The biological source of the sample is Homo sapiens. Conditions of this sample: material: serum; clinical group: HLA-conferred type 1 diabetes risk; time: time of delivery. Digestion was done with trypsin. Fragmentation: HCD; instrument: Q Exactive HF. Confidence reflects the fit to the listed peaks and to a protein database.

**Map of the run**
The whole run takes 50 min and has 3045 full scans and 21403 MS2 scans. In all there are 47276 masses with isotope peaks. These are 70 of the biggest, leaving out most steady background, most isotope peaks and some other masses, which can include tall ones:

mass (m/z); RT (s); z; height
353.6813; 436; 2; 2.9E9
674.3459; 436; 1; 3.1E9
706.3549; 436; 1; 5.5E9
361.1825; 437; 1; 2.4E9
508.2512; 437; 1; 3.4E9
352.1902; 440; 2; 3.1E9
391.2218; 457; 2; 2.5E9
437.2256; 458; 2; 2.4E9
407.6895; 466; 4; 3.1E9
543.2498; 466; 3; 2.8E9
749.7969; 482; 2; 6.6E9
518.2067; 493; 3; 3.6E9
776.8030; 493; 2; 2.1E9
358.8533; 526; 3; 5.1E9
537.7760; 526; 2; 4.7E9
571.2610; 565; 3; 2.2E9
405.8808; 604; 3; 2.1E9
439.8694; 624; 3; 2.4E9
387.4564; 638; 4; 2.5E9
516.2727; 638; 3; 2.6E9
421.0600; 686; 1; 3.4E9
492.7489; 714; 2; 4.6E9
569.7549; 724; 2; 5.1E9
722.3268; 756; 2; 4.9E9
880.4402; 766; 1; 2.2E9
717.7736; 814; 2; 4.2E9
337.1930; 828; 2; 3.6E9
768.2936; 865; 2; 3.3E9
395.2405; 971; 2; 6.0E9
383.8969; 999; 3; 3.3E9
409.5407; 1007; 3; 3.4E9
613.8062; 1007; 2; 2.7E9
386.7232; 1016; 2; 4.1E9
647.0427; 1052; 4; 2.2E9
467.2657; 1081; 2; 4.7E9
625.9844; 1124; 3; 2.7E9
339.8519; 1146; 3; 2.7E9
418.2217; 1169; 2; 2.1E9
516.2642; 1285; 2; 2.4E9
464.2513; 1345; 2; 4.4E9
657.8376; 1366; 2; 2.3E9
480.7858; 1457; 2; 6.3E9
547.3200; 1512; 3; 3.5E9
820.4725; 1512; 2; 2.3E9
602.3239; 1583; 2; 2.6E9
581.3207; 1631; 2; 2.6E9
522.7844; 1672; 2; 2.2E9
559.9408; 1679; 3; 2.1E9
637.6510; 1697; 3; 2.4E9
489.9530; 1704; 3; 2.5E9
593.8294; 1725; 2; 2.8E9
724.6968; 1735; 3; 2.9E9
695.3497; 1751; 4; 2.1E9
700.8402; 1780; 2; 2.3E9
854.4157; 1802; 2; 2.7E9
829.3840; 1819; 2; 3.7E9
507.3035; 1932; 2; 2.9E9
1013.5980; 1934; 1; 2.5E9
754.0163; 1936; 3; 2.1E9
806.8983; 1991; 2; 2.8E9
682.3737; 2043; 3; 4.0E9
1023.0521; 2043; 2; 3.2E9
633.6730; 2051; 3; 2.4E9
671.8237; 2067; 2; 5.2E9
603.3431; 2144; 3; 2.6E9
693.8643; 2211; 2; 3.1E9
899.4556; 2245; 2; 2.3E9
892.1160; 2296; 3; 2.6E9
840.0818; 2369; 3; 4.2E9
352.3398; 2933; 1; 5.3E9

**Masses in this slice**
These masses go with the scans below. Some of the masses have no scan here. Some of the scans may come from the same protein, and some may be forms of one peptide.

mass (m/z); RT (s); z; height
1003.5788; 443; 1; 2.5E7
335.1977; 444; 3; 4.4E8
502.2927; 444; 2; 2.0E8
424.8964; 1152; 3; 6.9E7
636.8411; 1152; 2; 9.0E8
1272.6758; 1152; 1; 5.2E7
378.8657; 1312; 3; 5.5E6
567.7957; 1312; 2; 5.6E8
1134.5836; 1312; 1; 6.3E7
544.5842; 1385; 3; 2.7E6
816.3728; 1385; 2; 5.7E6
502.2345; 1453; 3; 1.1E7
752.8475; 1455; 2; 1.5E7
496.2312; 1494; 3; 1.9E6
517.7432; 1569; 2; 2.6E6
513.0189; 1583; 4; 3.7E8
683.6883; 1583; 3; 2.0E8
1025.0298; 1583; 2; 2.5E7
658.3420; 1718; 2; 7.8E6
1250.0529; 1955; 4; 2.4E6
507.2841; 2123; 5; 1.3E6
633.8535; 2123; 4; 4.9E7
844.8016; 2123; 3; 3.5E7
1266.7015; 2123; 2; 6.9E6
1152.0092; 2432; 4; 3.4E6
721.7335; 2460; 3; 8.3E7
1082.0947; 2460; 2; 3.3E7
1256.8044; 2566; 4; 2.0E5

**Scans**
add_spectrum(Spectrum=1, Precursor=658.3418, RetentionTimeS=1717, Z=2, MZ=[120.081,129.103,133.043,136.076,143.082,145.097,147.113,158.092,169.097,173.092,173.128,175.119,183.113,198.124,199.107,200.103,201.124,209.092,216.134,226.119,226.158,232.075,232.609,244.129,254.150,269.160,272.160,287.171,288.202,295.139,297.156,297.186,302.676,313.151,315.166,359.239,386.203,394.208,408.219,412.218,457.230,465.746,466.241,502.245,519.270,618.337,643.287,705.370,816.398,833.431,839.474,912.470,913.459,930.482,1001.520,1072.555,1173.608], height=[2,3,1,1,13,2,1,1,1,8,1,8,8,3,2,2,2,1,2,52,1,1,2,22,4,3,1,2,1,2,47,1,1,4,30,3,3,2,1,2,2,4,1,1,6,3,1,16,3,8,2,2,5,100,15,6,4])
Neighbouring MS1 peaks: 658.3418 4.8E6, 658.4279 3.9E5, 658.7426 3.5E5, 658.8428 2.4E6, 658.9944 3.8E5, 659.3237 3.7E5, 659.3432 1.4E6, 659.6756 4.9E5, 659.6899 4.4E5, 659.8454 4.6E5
ID: (carb)-VTAAPQSVC(cam)ALR [0.90]
From: Alpha-2-macroglobulin (A2M, P01023)
Ions assigned:
133.043: imm. C(cam)
143.082: b1
145.097: internal TA-CO
158.092: y1-NH3
169.097: internal AP
173.092: internal TA
175.119: y1
216.134: a2
226.119: b2-H2O
232.075: internal C(cam)A
244.129: b2
287.171: a3
288.202: y2
295.139: internal PQS-H2O
297.156: b3-H2O
313.151: internal PQS
315.166: b3
359.239: y3
386.203: b4
412.218: internal PQSV
457.230: y8-NH3^2
465.746: y8^2
502.245: y4-NH3
519.270: y4
618.337: y5
643.287: internal PQSVC(cam)A
705.370: y6
816.398: y7-NH3
833.431: y7
912.470: y8-H2O
913.459: y8-NH3
930.482: y8
1001.520: y9
1072.555: y10
1173.608: y11

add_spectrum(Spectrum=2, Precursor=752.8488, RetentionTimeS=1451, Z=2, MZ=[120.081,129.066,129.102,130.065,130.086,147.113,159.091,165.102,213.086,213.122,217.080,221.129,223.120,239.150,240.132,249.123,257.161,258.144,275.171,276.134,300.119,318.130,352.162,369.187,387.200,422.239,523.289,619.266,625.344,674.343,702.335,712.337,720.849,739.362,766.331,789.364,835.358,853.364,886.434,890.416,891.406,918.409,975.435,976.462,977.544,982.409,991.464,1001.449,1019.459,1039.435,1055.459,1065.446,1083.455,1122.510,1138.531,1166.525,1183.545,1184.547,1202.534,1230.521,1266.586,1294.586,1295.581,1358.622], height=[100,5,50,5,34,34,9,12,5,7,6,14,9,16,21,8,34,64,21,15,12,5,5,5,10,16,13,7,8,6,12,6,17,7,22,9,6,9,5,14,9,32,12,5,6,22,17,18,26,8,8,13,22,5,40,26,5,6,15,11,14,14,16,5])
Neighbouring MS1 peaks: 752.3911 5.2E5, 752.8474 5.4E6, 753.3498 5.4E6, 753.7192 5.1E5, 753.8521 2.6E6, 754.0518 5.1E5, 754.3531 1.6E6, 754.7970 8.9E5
ID: M(ox)REWFSETFQK [0.99]
From: Apolipoprotein C-I (APOC1, P02654)
Ions assigned:
120.081: imm. F
129.102: y1-H2O
130.086: y1-NH3
147.113: y1
159.091: imm. W
217.080: internal SE
221.129: internal TF-CO
249.123: internal TF
257.161: y2-H2O
258.144: y2-NH3
275.171: y2
276.134: internal FQ
300.119: internal SET-H2O
318.130: internal SET
369.187: b3-CH4SO
422.239: y3
523.289: y4
619.266: b4
702.335: b5-CH4SO
720.849: parent-CH4SO^2
739.362: y6
766.331: b5
789.364: b6-CH4SO
835.358: b6-H2O
853.364: b6
886.434: y7
918.409: b7-CH4SO
982.409: b7
1019.459: b8-CH4SO
1055.459: a8
1065.446: b8-H2O
1083.455: b8
1166.525: b9-CH4SO
1183.545: y9-H2O
1184.547: y9-H2O iso1
1202.534: a9
1230.521: b9
1294.586: b10-CH4SO
1295.581: b10-CH4SO iso1

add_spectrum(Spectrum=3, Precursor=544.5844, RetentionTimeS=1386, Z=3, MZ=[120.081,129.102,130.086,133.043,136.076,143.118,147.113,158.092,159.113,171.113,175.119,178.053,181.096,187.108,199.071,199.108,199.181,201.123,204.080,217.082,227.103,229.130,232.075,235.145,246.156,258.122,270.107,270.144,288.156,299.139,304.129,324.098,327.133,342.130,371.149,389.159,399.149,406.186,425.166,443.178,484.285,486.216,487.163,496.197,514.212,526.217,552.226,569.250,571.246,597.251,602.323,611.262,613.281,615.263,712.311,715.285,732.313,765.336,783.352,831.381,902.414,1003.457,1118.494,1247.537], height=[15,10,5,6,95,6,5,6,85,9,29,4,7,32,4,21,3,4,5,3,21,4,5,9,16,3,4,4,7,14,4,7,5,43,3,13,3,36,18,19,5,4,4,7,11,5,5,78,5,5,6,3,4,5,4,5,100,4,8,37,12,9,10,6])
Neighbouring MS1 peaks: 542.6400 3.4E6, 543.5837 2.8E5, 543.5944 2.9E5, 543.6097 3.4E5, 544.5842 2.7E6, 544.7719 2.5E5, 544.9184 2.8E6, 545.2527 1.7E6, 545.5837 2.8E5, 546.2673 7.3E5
ID: SVTPEDTAVYYC(cam)AR [0.99]
From: Immunoglobulin heavy variable 6-1 (IGHV6-1, A0A0B4J1U7)
Ions assigned:
133.043: imm. C(cam)
136.076: imm. Y
143.118: internal AV-CO
158.092: y1-NH3
159.113: a2
171.113: internal AV
175.119: y1
181.096: internal TP-H2O
187.108: b2
199.071: internal DT-H2O
199.108: internal TP
201.123: internal VT
204.080: internal C(cam)A-CO
217.082: internal DT
227.103: internal PE
229.130: y2-NH3
232.075: internal C(cam)A
246.156: y2
270.144: b3-H2O
288.156: b3
299.139: internal YY-CO
324.098: internal YC(cam)
327.133: internal YY
342.130: internal PED
389.159: y3-NH3
406.186: y3
443.178: internal TPED
487.163: internal YYC(cam)
514.212: internal PEDTA
552.226: y4-NH3
569.250: y4
611.262: b6-H2O
613.281: internal PEDTAV
615.263: y10-H2O^2
712.311: b7-H2O
715.285: y5-NH3
732.313: y5
783.352: b8-H2O
831.381: y6
902.414: y7
1003.457: y8
1118.494: y9
1247.537: y10

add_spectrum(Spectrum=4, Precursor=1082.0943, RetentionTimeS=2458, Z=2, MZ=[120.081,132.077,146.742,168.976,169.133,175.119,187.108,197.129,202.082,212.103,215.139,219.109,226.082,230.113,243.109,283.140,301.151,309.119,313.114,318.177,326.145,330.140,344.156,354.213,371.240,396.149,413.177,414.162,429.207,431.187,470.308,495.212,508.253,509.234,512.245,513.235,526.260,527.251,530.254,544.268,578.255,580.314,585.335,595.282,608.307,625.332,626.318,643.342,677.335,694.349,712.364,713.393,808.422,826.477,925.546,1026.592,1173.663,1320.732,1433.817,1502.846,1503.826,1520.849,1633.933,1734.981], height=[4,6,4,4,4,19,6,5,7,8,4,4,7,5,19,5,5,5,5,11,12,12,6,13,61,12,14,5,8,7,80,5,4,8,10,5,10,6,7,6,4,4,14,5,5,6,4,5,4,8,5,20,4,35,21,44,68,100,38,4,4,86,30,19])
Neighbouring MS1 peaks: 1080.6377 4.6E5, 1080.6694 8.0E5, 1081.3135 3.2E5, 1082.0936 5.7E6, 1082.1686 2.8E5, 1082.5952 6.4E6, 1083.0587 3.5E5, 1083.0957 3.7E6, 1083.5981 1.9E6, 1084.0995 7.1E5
ID: VSNQTLSLFFTVLQDVPVR [0.99]
From: Alpha-2-macroglobulin (A2M, P01023)
Ions assigned:
120.081: imm. F
169.133: internal VP-CO
175.119: y1
187.108: b2
197.129: internal VP
202.082: internal SN
212.103: internal QT-H2O
215.139: internal TL
230.113: internal QT
243.109: internal NQ
283.140: b3-H2O
301.151: b3
326.145: internal NQT-H2O
330.140: internal SNQ
344.156: internal NQT
354.213: y3-NH3
371.240: y3
429.207: b4
431.187: internal SNQT
470.308: y4
512.245: b5-H2O
513.235: b5-NH3
530.254: b5
585.335: y5
625.332: b6-H2O
626.318: b6-NH3
643.342: b6
712.364: b7-H2O
713.393: y6
826.477: y7
925.546: y8
1026.592: y9
1173.663: y10
1320.732: y11
1433.817: y12
1502.846: y13-H2O
1503.826: y13-NH3
1520.849: y13
1633.933: y14
1734.981: y15

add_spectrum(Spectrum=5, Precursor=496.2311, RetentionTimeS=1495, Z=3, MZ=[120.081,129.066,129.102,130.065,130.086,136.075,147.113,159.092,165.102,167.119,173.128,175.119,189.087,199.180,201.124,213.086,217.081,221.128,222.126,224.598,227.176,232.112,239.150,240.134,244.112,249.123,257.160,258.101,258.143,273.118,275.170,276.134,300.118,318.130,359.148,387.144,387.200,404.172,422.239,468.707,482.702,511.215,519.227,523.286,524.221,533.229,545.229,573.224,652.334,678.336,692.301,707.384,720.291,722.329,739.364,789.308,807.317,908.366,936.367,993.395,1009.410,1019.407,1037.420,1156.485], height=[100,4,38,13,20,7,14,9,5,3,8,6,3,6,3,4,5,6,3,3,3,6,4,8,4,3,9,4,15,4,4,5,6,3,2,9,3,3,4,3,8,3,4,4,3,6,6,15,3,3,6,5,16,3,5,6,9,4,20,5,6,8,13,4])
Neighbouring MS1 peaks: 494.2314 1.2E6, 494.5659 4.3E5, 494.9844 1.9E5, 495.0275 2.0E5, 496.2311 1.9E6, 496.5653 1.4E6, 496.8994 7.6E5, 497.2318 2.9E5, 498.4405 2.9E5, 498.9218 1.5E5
Relative to scan 2, this peptide measures about 18.01 Da lighter. The peaks in common include scan 2's y1, y2, y3, y4 and y6.
ID: M(ox)RE(-h2o)WFSETFQK [0.65]; alternatively MRE(-h2o)W(ox)FSETFQK [0.20]; alternatively none of these [0.15]
Localization is not certain.
From: Apolipoprotein C-I (APOC1, P02654)
Ions assigned for the leading candidate:
120.081: imm. F
129.102: y1-H2O
130.086: y1-NH3
147.113: y1
159.092: imm. W
257.160: y2-H2O
258.143: y2-NH3
275.170: y2
300.118: internal SET-H2O
318.130: internal SET
422.239: y3
482.702: b7^2
523.286: y4
524.221: b8-H2O^2
533.229: b8^2
652.334: y5
722.329: y6-NH3
739.364: y6

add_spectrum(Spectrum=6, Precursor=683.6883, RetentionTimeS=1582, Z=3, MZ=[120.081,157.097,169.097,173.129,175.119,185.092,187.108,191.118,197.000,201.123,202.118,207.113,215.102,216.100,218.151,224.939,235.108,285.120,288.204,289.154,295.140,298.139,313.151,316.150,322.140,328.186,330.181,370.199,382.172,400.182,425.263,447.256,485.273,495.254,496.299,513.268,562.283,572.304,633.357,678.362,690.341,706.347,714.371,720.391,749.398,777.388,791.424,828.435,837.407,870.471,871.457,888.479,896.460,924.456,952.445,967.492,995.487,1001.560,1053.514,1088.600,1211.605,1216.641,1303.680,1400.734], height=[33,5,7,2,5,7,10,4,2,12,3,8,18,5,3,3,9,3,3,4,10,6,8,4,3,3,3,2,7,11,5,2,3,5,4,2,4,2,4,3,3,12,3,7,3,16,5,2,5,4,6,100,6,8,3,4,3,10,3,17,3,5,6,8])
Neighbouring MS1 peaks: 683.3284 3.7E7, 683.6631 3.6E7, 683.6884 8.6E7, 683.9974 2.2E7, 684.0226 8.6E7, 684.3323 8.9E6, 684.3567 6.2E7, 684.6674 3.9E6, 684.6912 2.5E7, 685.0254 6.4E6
ID: VDLSFSPSQSLPASHAHLR [0.99]
From: Alpha-2-macroglobulin (A2M, P01023)
Ions assigned:
120.081: imm. F
157.097: internal SP-CO
169.097: internal PA
173.129: internal LS-CO
175.119: y1
185.092: internal SP
187.108: a2
201.123: internal LS
207.113: internal SF-CO
215.102: b2
216.100: internal SQ
235.108: internal SF
288.204: y2
295.140: internal PSQ-H2O
298.139: internal DLS-H2O
313.151: internal PSQ
316.150: internal DLS
322.140: internal SFS
328.186: b3
400.182: internal SPSQ
425.263: y3
496.299: y4
513.268: internal PSQSL
562.283: b5
633.357: y5
720.391: y6
777.388: b15^2
791.424: y7
870.471: y8-H2O
871.457: y8-NH3
888.479: y8
1001.560: y9
1088.600: y10
1216.641: y11
1303.680: y12
1400.734: y13
Apparently also in the isolation window: RLYGSEAFATDFQDSAAAK/3 at m/z 683.33, with y2 218.151, y5 447.256, y7 690.341, b6 706.347, y8 837.407, b8 924.456

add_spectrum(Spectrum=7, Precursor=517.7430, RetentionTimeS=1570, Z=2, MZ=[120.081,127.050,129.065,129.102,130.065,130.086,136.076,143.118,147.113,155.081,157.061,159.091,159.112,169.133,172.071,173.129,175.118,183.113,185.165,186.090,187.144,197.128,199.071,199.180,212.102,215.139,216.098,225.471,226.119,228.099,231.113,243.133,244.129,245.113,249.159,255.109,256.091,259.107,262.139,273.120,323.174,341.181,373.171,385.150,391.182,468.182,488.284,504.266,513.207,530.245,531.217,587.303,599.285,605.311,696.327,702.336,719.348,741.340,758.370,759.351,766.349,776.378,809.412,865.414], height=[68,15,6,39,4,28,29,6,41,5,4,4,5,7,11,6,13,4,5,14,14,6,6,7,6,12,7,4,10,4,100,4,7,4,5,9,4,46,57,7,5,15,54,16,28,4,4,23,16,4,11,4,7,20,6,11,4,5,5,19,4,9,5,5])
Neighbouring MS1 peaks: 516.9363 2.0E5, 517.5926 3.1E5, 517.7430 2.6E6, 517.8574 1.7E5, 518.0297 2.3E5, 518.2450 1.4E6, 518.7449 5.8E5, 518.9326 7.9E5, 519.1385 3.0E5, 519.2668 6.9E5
ID: (pyro)-EFGNTLEDK [0.75]; alternatively none of these [0.25]
From: Apolipoprotein C-I (APOC1, P02654), if the peptide is right
Ions assigned:
120.081: imm. F
129.102: y1-H2O
130.086: y1-NH3
147.113: y1
172.071: internal GN
187.144: internal TL-CO
197.128: internal TL-H2O
215.139: internal TL
216.098: internal NT
231.113: a2
243.133: internal LE
244.129: y2-H2O
245.113: y2-NH3
255.109: internal GNT-H2O
259.107: b2
262.139: y2
273.120: internal GNT
373.171: y3-H2O
391.182: y3
504.266: y4
513.207: b5-H2O
531.217: b5
587.303: y5-H2O
605.311: y5
702.336: y6-NH3
758.370: y7-H2O
759.351: y7-NH3
776.378: y7

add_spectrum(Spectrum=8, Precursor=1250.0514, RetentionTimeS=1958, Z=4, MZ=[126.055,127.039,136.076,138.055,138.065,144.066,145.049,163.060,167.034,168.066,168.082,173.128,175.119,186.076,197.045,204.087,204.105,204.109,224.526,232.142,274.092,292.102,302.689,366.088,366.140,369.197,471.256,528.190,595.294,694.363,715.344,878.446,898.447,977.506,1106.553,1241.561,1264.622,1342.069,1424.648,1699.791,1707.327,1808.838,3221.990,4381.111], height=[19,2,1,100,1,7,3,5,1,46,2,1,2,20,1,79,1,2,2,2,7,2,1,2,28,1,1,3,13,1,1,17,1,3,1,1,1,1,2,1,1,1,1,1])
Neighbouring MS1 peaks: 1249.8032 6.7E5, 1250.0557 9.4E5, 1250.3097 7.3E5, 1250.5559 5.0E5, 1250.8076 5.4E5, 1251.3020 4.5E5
ID: SLGNVNFTVSAEALESQELC(cam)GTEVPSVPEHGR with an N-glycan of about 1582 Da, composition not settled, taking the precursor as the M+2 isotope peak [0.90]
From: Alpha-2-macroglobulin (A2M, P01023)
Ions assigned:
138.055: HexNAc fragment
144.066: HexNAc fragment
168.066: HexNAc-2H2O
173.128: a2
175.119: y1
186.076: HexNAc-H2O
204.087: HexNAc
232.142: y2
366.140: HexHexNAc
369.197: y3
471.256: b5
528.190: Hex2HexNAc
595.294: y5
694.363: y6
715.344: b7-NH3
878.446: y8
977.506: y9
1106.553: y10
1241.561: y23^2
1264.622: y12
1424.648: y13
1707.327: Y0^2
1808.838: Y1^2

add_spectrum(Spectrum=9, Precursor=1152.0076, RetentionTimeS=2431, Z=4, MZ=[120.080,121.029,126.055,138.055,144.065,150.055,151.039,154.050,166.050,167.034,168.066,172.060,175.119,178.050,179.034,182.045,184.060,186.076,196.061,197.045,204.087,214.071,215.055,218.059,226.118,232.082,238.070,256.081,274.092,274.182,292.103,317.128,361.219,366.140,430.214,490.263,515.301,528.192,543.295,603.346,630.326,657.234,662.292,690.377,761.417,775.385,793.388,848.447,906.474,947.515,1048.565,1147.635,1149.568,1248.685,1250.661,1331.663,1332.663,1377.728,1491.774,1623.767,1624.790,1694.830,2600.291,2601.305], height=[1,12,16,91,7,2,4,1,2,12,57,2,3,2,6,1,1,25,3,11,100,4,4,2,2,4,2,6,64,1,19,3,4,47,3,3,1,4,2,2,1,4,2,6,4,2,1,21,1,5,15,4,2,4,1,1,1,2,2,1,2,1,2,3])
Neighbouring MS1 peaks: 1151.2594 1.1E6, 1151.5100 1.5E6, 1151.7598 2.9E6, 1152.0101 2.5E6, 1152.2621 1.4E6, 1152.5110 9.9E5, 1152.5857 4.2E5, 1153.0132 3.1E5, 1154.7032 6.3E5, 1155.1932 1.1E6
ID: no peptide assigned

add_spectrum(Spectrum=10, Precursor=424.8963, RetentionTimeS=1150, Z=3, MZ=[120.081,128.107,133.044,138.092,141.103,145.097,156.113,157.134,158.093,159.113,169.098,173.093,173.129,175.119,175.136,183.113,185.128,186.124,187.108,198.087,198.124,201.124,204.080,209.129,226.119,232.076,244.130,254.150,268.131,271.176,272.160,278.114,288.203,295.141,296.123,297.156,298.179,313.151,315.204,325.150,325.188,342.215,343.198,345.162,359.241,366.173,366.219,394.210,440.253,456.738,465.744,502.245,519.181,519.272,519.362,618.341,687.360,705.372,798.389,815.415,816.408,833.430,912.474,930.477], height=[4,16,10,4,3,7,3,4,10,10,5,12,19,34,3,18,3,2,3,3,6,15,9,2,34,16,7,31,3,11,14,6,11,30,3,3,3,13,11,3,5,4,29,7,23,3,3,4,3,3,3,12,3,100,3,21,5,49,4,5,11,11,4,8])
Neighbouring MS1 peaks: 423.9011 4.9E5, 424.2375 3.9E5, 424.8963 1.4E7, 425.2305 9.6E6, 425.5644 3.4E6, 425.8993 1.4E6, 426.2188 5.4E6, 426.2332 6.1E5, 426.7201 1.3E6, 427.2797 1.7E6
Compared with scan 1, this peptide measures about 43.00 Da lighter. The peaks in common include scan 1's y2, y3, y4, y5, y6, y7, y8 and y8^2. Moved by the same mass: scan 1's b2 to 201.124, b3 to 272.160, b4 to 343.198.
ID: VTAAPQSVC(cam)ALR [0.99]
From: Alpha-2-macroglobulin (A2M, P01023)
Ions assigned:
133.044: imm. C(cam)
141.103: internal AP-CO
145.097: internal TA-CO
157.134: internal AL-CO
158.093: y1-NH3
159.113: internal SV-CO
169.098: internal AP
173.093: internal TA
173.129: a2
175.119: y1
183.113: b2-H2O
185.128: internal AL
187.108: internal SV
198.124: internal PQ-CO
201.124: b2
204.080: internal C(cam)A-CO
226.119: internal PQ
232.076: internal C(cam)A
244.130: internal TAA
254.150: b3-H2O
271.176: y2-NH3
272.160: b3
288.203: y2
295.141: internal PQS-H2O
297.156: internal APQ
313.151: internal PQS
315.204: a4
325.188: b4-H2O
342.215: y3-NH3
343.198: b4
345.162: internal C(cam)AL
359.241: y3
440.253: b5
456.738: y8-H2O^2
465.744: y8^2
502.245: y4-NH3
519.272: y4
618.341: y5
687.360: y6-H2O
705.372: y6
815.415: y7-H2O
816.408: y7-NH3
833.430: y7
912.474: y8-H2O
930.477: y8

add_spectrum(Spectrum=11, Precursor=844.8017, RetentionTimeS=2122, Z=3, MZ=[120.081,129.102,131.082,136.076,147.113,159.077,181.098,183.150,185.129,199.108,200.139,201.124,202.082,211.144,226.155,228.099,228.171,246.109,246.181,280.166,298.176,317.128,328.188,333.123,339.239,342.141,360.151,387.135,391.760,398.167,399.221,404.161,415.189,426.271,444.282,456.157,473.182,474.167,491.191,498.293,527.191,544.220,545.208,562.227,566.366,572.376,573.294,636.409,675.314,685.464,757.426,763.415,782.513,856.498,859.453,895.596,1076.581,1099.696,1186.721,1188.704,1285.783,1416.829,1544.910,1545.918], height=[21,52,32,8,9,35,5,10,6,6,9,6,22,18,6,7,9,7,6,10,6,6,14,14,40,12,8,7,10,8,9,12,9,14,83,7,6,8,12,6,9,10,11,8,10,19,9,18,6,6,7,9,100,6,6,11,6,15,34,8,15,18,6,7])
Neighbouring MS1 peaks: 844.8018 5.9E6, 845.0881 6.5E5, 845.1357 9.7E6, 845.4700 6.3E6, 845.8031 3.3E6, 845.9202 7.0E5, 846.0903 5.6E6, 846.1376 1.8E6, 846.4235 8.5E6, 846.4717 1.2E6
ID: SASNMAIVDVKMVSGFIPLKPTVK [0.99]
From: Alpha-2-macroglobulin (A2M, P01023)
Ions assigned:
120.081: imm. F
129.102: y1-H2O
131.082: a2
147.113: y1
159.077: b2
181.098: internal PT-H2O
183.150: internal IP-CO
185.129: internal AI
199.108: internal PT
201.124: internal TV
202.082: internal SN
211.144: internal IP
226.155: internal KP
228.099: b3-H2O
228.171: y2-H2O
246.109: b3
246.181: y2
280.166: internal PTV-H2O
298.176: internal PTV
317.128: internal NMA
328.188: internal IVD
333.123: internal SNM
339.239: internal PLK
342.141: b4-H2O
360.151: b4
391.760: y7^2
399.221: internal AIVD
404.161: internal ASNM
426.271: y4-H2O
444.282: y4
473.182: b5-H2O
474.167: b5-NH3
491.191: b5
544.220: b6-H2O
545.208: b6-NH3
562.227: b6
572.376: y5
636.409: internal PLKPTV
675.314: b7
685.464: y6
782.513: y7
895.596: y8
1099.696: y10
1186.721: y11
1285.783: y12
1416.829: y13
1544.910: y14
1545.918: y14 iso1

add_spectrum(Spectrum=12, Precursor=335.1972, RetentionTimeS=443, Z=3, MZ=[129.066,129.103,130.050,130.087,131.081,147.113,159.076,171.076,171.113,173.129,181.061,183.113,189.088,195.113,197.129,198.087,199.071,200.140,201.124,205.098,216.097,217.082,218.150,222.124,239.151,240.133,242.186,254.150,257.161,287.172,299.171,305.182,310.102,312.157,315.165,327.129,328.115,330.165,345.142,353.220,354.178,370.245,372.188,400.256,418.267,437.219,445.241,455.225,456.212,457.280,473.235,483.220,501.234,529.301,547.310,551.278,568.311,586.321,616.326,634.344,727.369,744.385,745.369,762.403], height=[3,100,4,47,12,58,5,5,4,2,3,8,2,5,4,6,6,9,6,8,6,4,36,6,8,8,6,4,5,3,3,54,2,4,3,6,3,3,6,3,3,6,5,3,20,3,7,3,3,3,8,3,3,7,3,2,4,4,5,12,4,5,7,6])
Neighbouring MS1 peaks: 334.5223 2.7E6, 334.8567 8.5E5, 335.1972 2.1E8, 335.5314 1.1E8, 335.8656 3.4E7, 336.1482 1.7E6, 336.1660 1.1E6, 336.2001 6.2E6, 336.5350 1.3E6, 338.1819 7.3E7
ID: IKQSELSAK [0.99]
From: Apolipoprotein C-I (APOC1, P02654)
Ions assigned:
129.103: y1-H2O
130.087: y1-NH3
131.081: internal SA-CO
147.113: y1
159.076: internal SA
189.088: internal SE-CO
198.087: internal QS-H2O
199.071: internal SE-H2O
200.140: y2-H2O
201.124: y2-NH3
216.097: internal QS
217.082: internal SE
218.150: y2
242.186: b2
257.161: internal KQ
287.172: y3-H2O
305.182: y3
312.157: internal SEL-H2O
327.129: internal QSE-H2O
330.165: internal SEL
345.142: internal QSE
353.220: b3-NH3
370.245: b3
400.256: y4-H2O
418.267: y4
457.280: b4
473.235: internal KQSE
529.301: y5-H2O
547.310: y5
568.311: b5-H2O
586.321: b5
616.326: y6-H2O
634.344: y6
744.385: y7-H2O
745.369: y7-NH3
762.403: y7

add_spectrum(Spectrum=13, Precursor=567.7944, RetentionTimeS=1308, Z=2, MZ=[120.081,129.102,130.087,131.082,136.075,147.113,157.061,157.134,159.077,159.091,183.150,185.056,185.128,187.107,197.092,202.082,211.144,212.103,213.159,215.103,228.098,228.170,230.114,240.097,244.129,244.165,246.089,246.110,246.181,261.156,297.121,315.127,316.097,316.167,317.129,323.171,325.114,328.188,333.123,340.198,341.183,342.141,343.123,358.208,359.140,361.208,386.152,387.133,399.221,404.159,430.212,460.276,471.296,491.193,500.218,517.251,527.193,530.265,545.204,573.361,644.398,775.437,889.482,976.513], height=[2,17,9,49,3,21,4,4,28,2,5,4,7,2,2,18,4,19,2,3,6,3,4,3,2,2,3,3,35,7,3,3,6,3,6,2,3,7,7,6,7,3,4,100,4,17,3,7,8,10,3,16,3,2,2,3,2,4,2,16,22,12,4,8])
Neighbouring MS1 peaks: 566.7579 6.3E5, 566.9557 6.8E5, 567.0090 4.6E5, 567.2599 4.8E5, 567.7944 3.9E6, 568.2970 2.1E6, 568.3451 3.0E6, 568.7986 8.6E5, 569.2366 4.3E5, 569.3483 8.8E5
Compared with scan 11, the neutral mass is about 1397.81 Da lighter. Recurring here: that scan's b2, b3, b5, y1 and y2.
ID: SASNMAIVDVK [0.99]
From: Alpha-2-macroglobulin (A2M, P01023)
Ions assigned:
129.102: y1-H2O
130.087: y1-NH3
131.082: a2
147.113: y1
157.134: internal AI-CO
159.077: b2
185.128: internal AI
187.107: internal VD-CO
202.082: internal SN
213.159: internal IV
215.103: internal VD
228.098: b3-H2O
228.170: y2-H2O
246.089: internal NM
246.110: b3
246.181: y2
316.167: internal MAI
317.129: internal NMA
328.188: internal IVD
333.123: internal SNM
342.141: b4-H2O
343.123: b4-NH3
361.208: y3
399.221: internal AIVD
404.159: internal ASNM
430.212: internal NMAI
460.276: y4
491.193: b5
545.204: b6-NH3
573.361: y5
644.398: y6
775.437: y7
889.482: y8
976.513: y9

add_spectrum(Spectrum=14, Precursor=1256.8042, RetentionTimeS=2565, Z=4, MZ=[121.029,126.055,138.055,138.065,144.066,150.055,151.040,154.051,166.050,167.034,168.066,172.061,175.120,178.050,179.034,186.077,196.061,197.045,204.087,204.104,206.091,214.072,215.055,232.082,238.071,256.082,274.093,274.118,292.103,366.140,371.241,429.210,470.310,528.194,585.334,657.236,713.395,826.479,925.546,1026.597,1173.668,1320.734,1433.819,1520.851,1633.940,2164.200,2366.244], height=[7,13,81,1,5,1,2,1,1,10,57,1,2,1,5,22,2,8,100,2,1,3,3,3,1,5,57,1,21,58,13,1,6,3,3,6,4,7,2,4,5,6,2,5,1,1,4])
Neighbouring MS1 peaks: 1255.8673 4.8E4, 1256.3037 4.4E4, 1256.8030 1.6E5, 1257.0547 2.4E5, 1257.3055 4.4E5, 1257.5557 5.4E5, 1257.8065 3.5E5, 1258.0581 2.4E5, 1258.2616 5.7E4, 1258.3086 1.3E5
ID: not identified

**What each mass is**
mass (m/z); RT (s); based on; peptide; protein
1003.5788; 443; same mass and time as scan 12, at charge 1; IKQSELSAK; APOC1
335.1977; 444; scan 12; IKQSELSAK; APOC1
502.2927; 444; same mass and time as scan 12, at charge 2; IKQSELSAK; APOC1
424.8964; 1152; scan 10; VTAAPQSVC(cam)ALR; A2M
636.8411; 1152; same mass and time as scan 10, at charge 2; VTAAPQSVC(cam)ALR; A2M
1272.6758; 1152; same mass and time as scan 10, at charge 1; VTAAPQSVC(cam)ALR; A2M
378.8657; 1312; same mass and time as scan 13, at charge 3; SASNMAIVDVK; A2M
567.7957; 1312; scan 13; SASNMAIVDVK; A2M
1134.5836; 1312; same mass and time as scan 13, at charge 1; SASNMAIVDVK; A2M
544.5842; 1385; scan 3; SVTPEDTAVYYC(cam)AR; IGHV6-1
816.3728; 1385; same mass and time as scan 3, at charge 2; SVTPEDTAVYYC(cam)AR; IGHV6-1
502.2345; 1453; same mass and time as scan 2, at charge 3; M(ox)REWFSETFQK; APOC1
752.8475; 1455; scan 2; M(ox)REWFSETFQK; APOC1
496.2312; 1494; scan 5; M(ox)RE(-h2o)WFSETFQK (site uncertain); APOC1
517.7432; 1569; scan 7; (pyro)-EFGNTLEDK (uncertain); APOC1, if the peptide is right
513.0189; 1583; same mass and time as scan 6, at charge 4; VDLSFSPSQSLPASHAHLR; A2M
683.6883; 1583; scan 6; VDLSFSPSQSLPASHAHLR; A2M
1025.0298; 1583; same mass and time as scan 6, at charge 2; VDLSFSPSQSLPASHAHLR; A2M
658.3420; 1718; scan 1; (carb)-VTAAPQSVC(cam)ALR; A2M
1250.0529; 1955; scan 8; SLGNVNFTVSAEALESQELC(cam)GTEVPSVPEHGR, glycosylated (about 1582 Da of glycan, composition uncertain), taking the precursor as the M+2 isotope peak; A2M
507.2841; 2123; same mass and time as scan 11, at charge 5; SASNMAIVDVKMVSGFIPLKPTVK; A2M
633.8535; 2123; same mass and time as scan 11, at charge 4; SASNMAIVDVKMVSGFIPLKPTVK; A2M
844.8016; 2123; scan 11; SASNMAIVDVKMVSGFIPLKPTVK; A2M
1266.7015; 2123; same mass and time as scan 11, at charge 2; SASNMAIVDVKMVSGFIPLKPTVK; A2M
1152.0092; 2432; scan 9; no label; -
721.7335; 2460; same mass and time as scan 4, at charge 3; VSNQTLSLFFTVLQDVPVR; A2M
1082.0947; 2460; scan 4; VSNQTLSLFFTVLQDVPVR; A2M
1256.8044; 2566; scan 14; no label; -

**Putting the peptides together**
- Scans 1, 4, 6, 8, 10, 11 and 13: 6 peptides of Alpha-2-macroglobulin (A2M, P01023). These scans cover residues 568-598, 864-895, 1374-1397 and 1422-1440 of its 1474 residues.
- Scans 2, 5 and 12: 2 peptides of Apolipoprotein C-I (APOC1, P02654). These scans cover residues 55-74 of its 83 residues. Scan 7 may belong here too.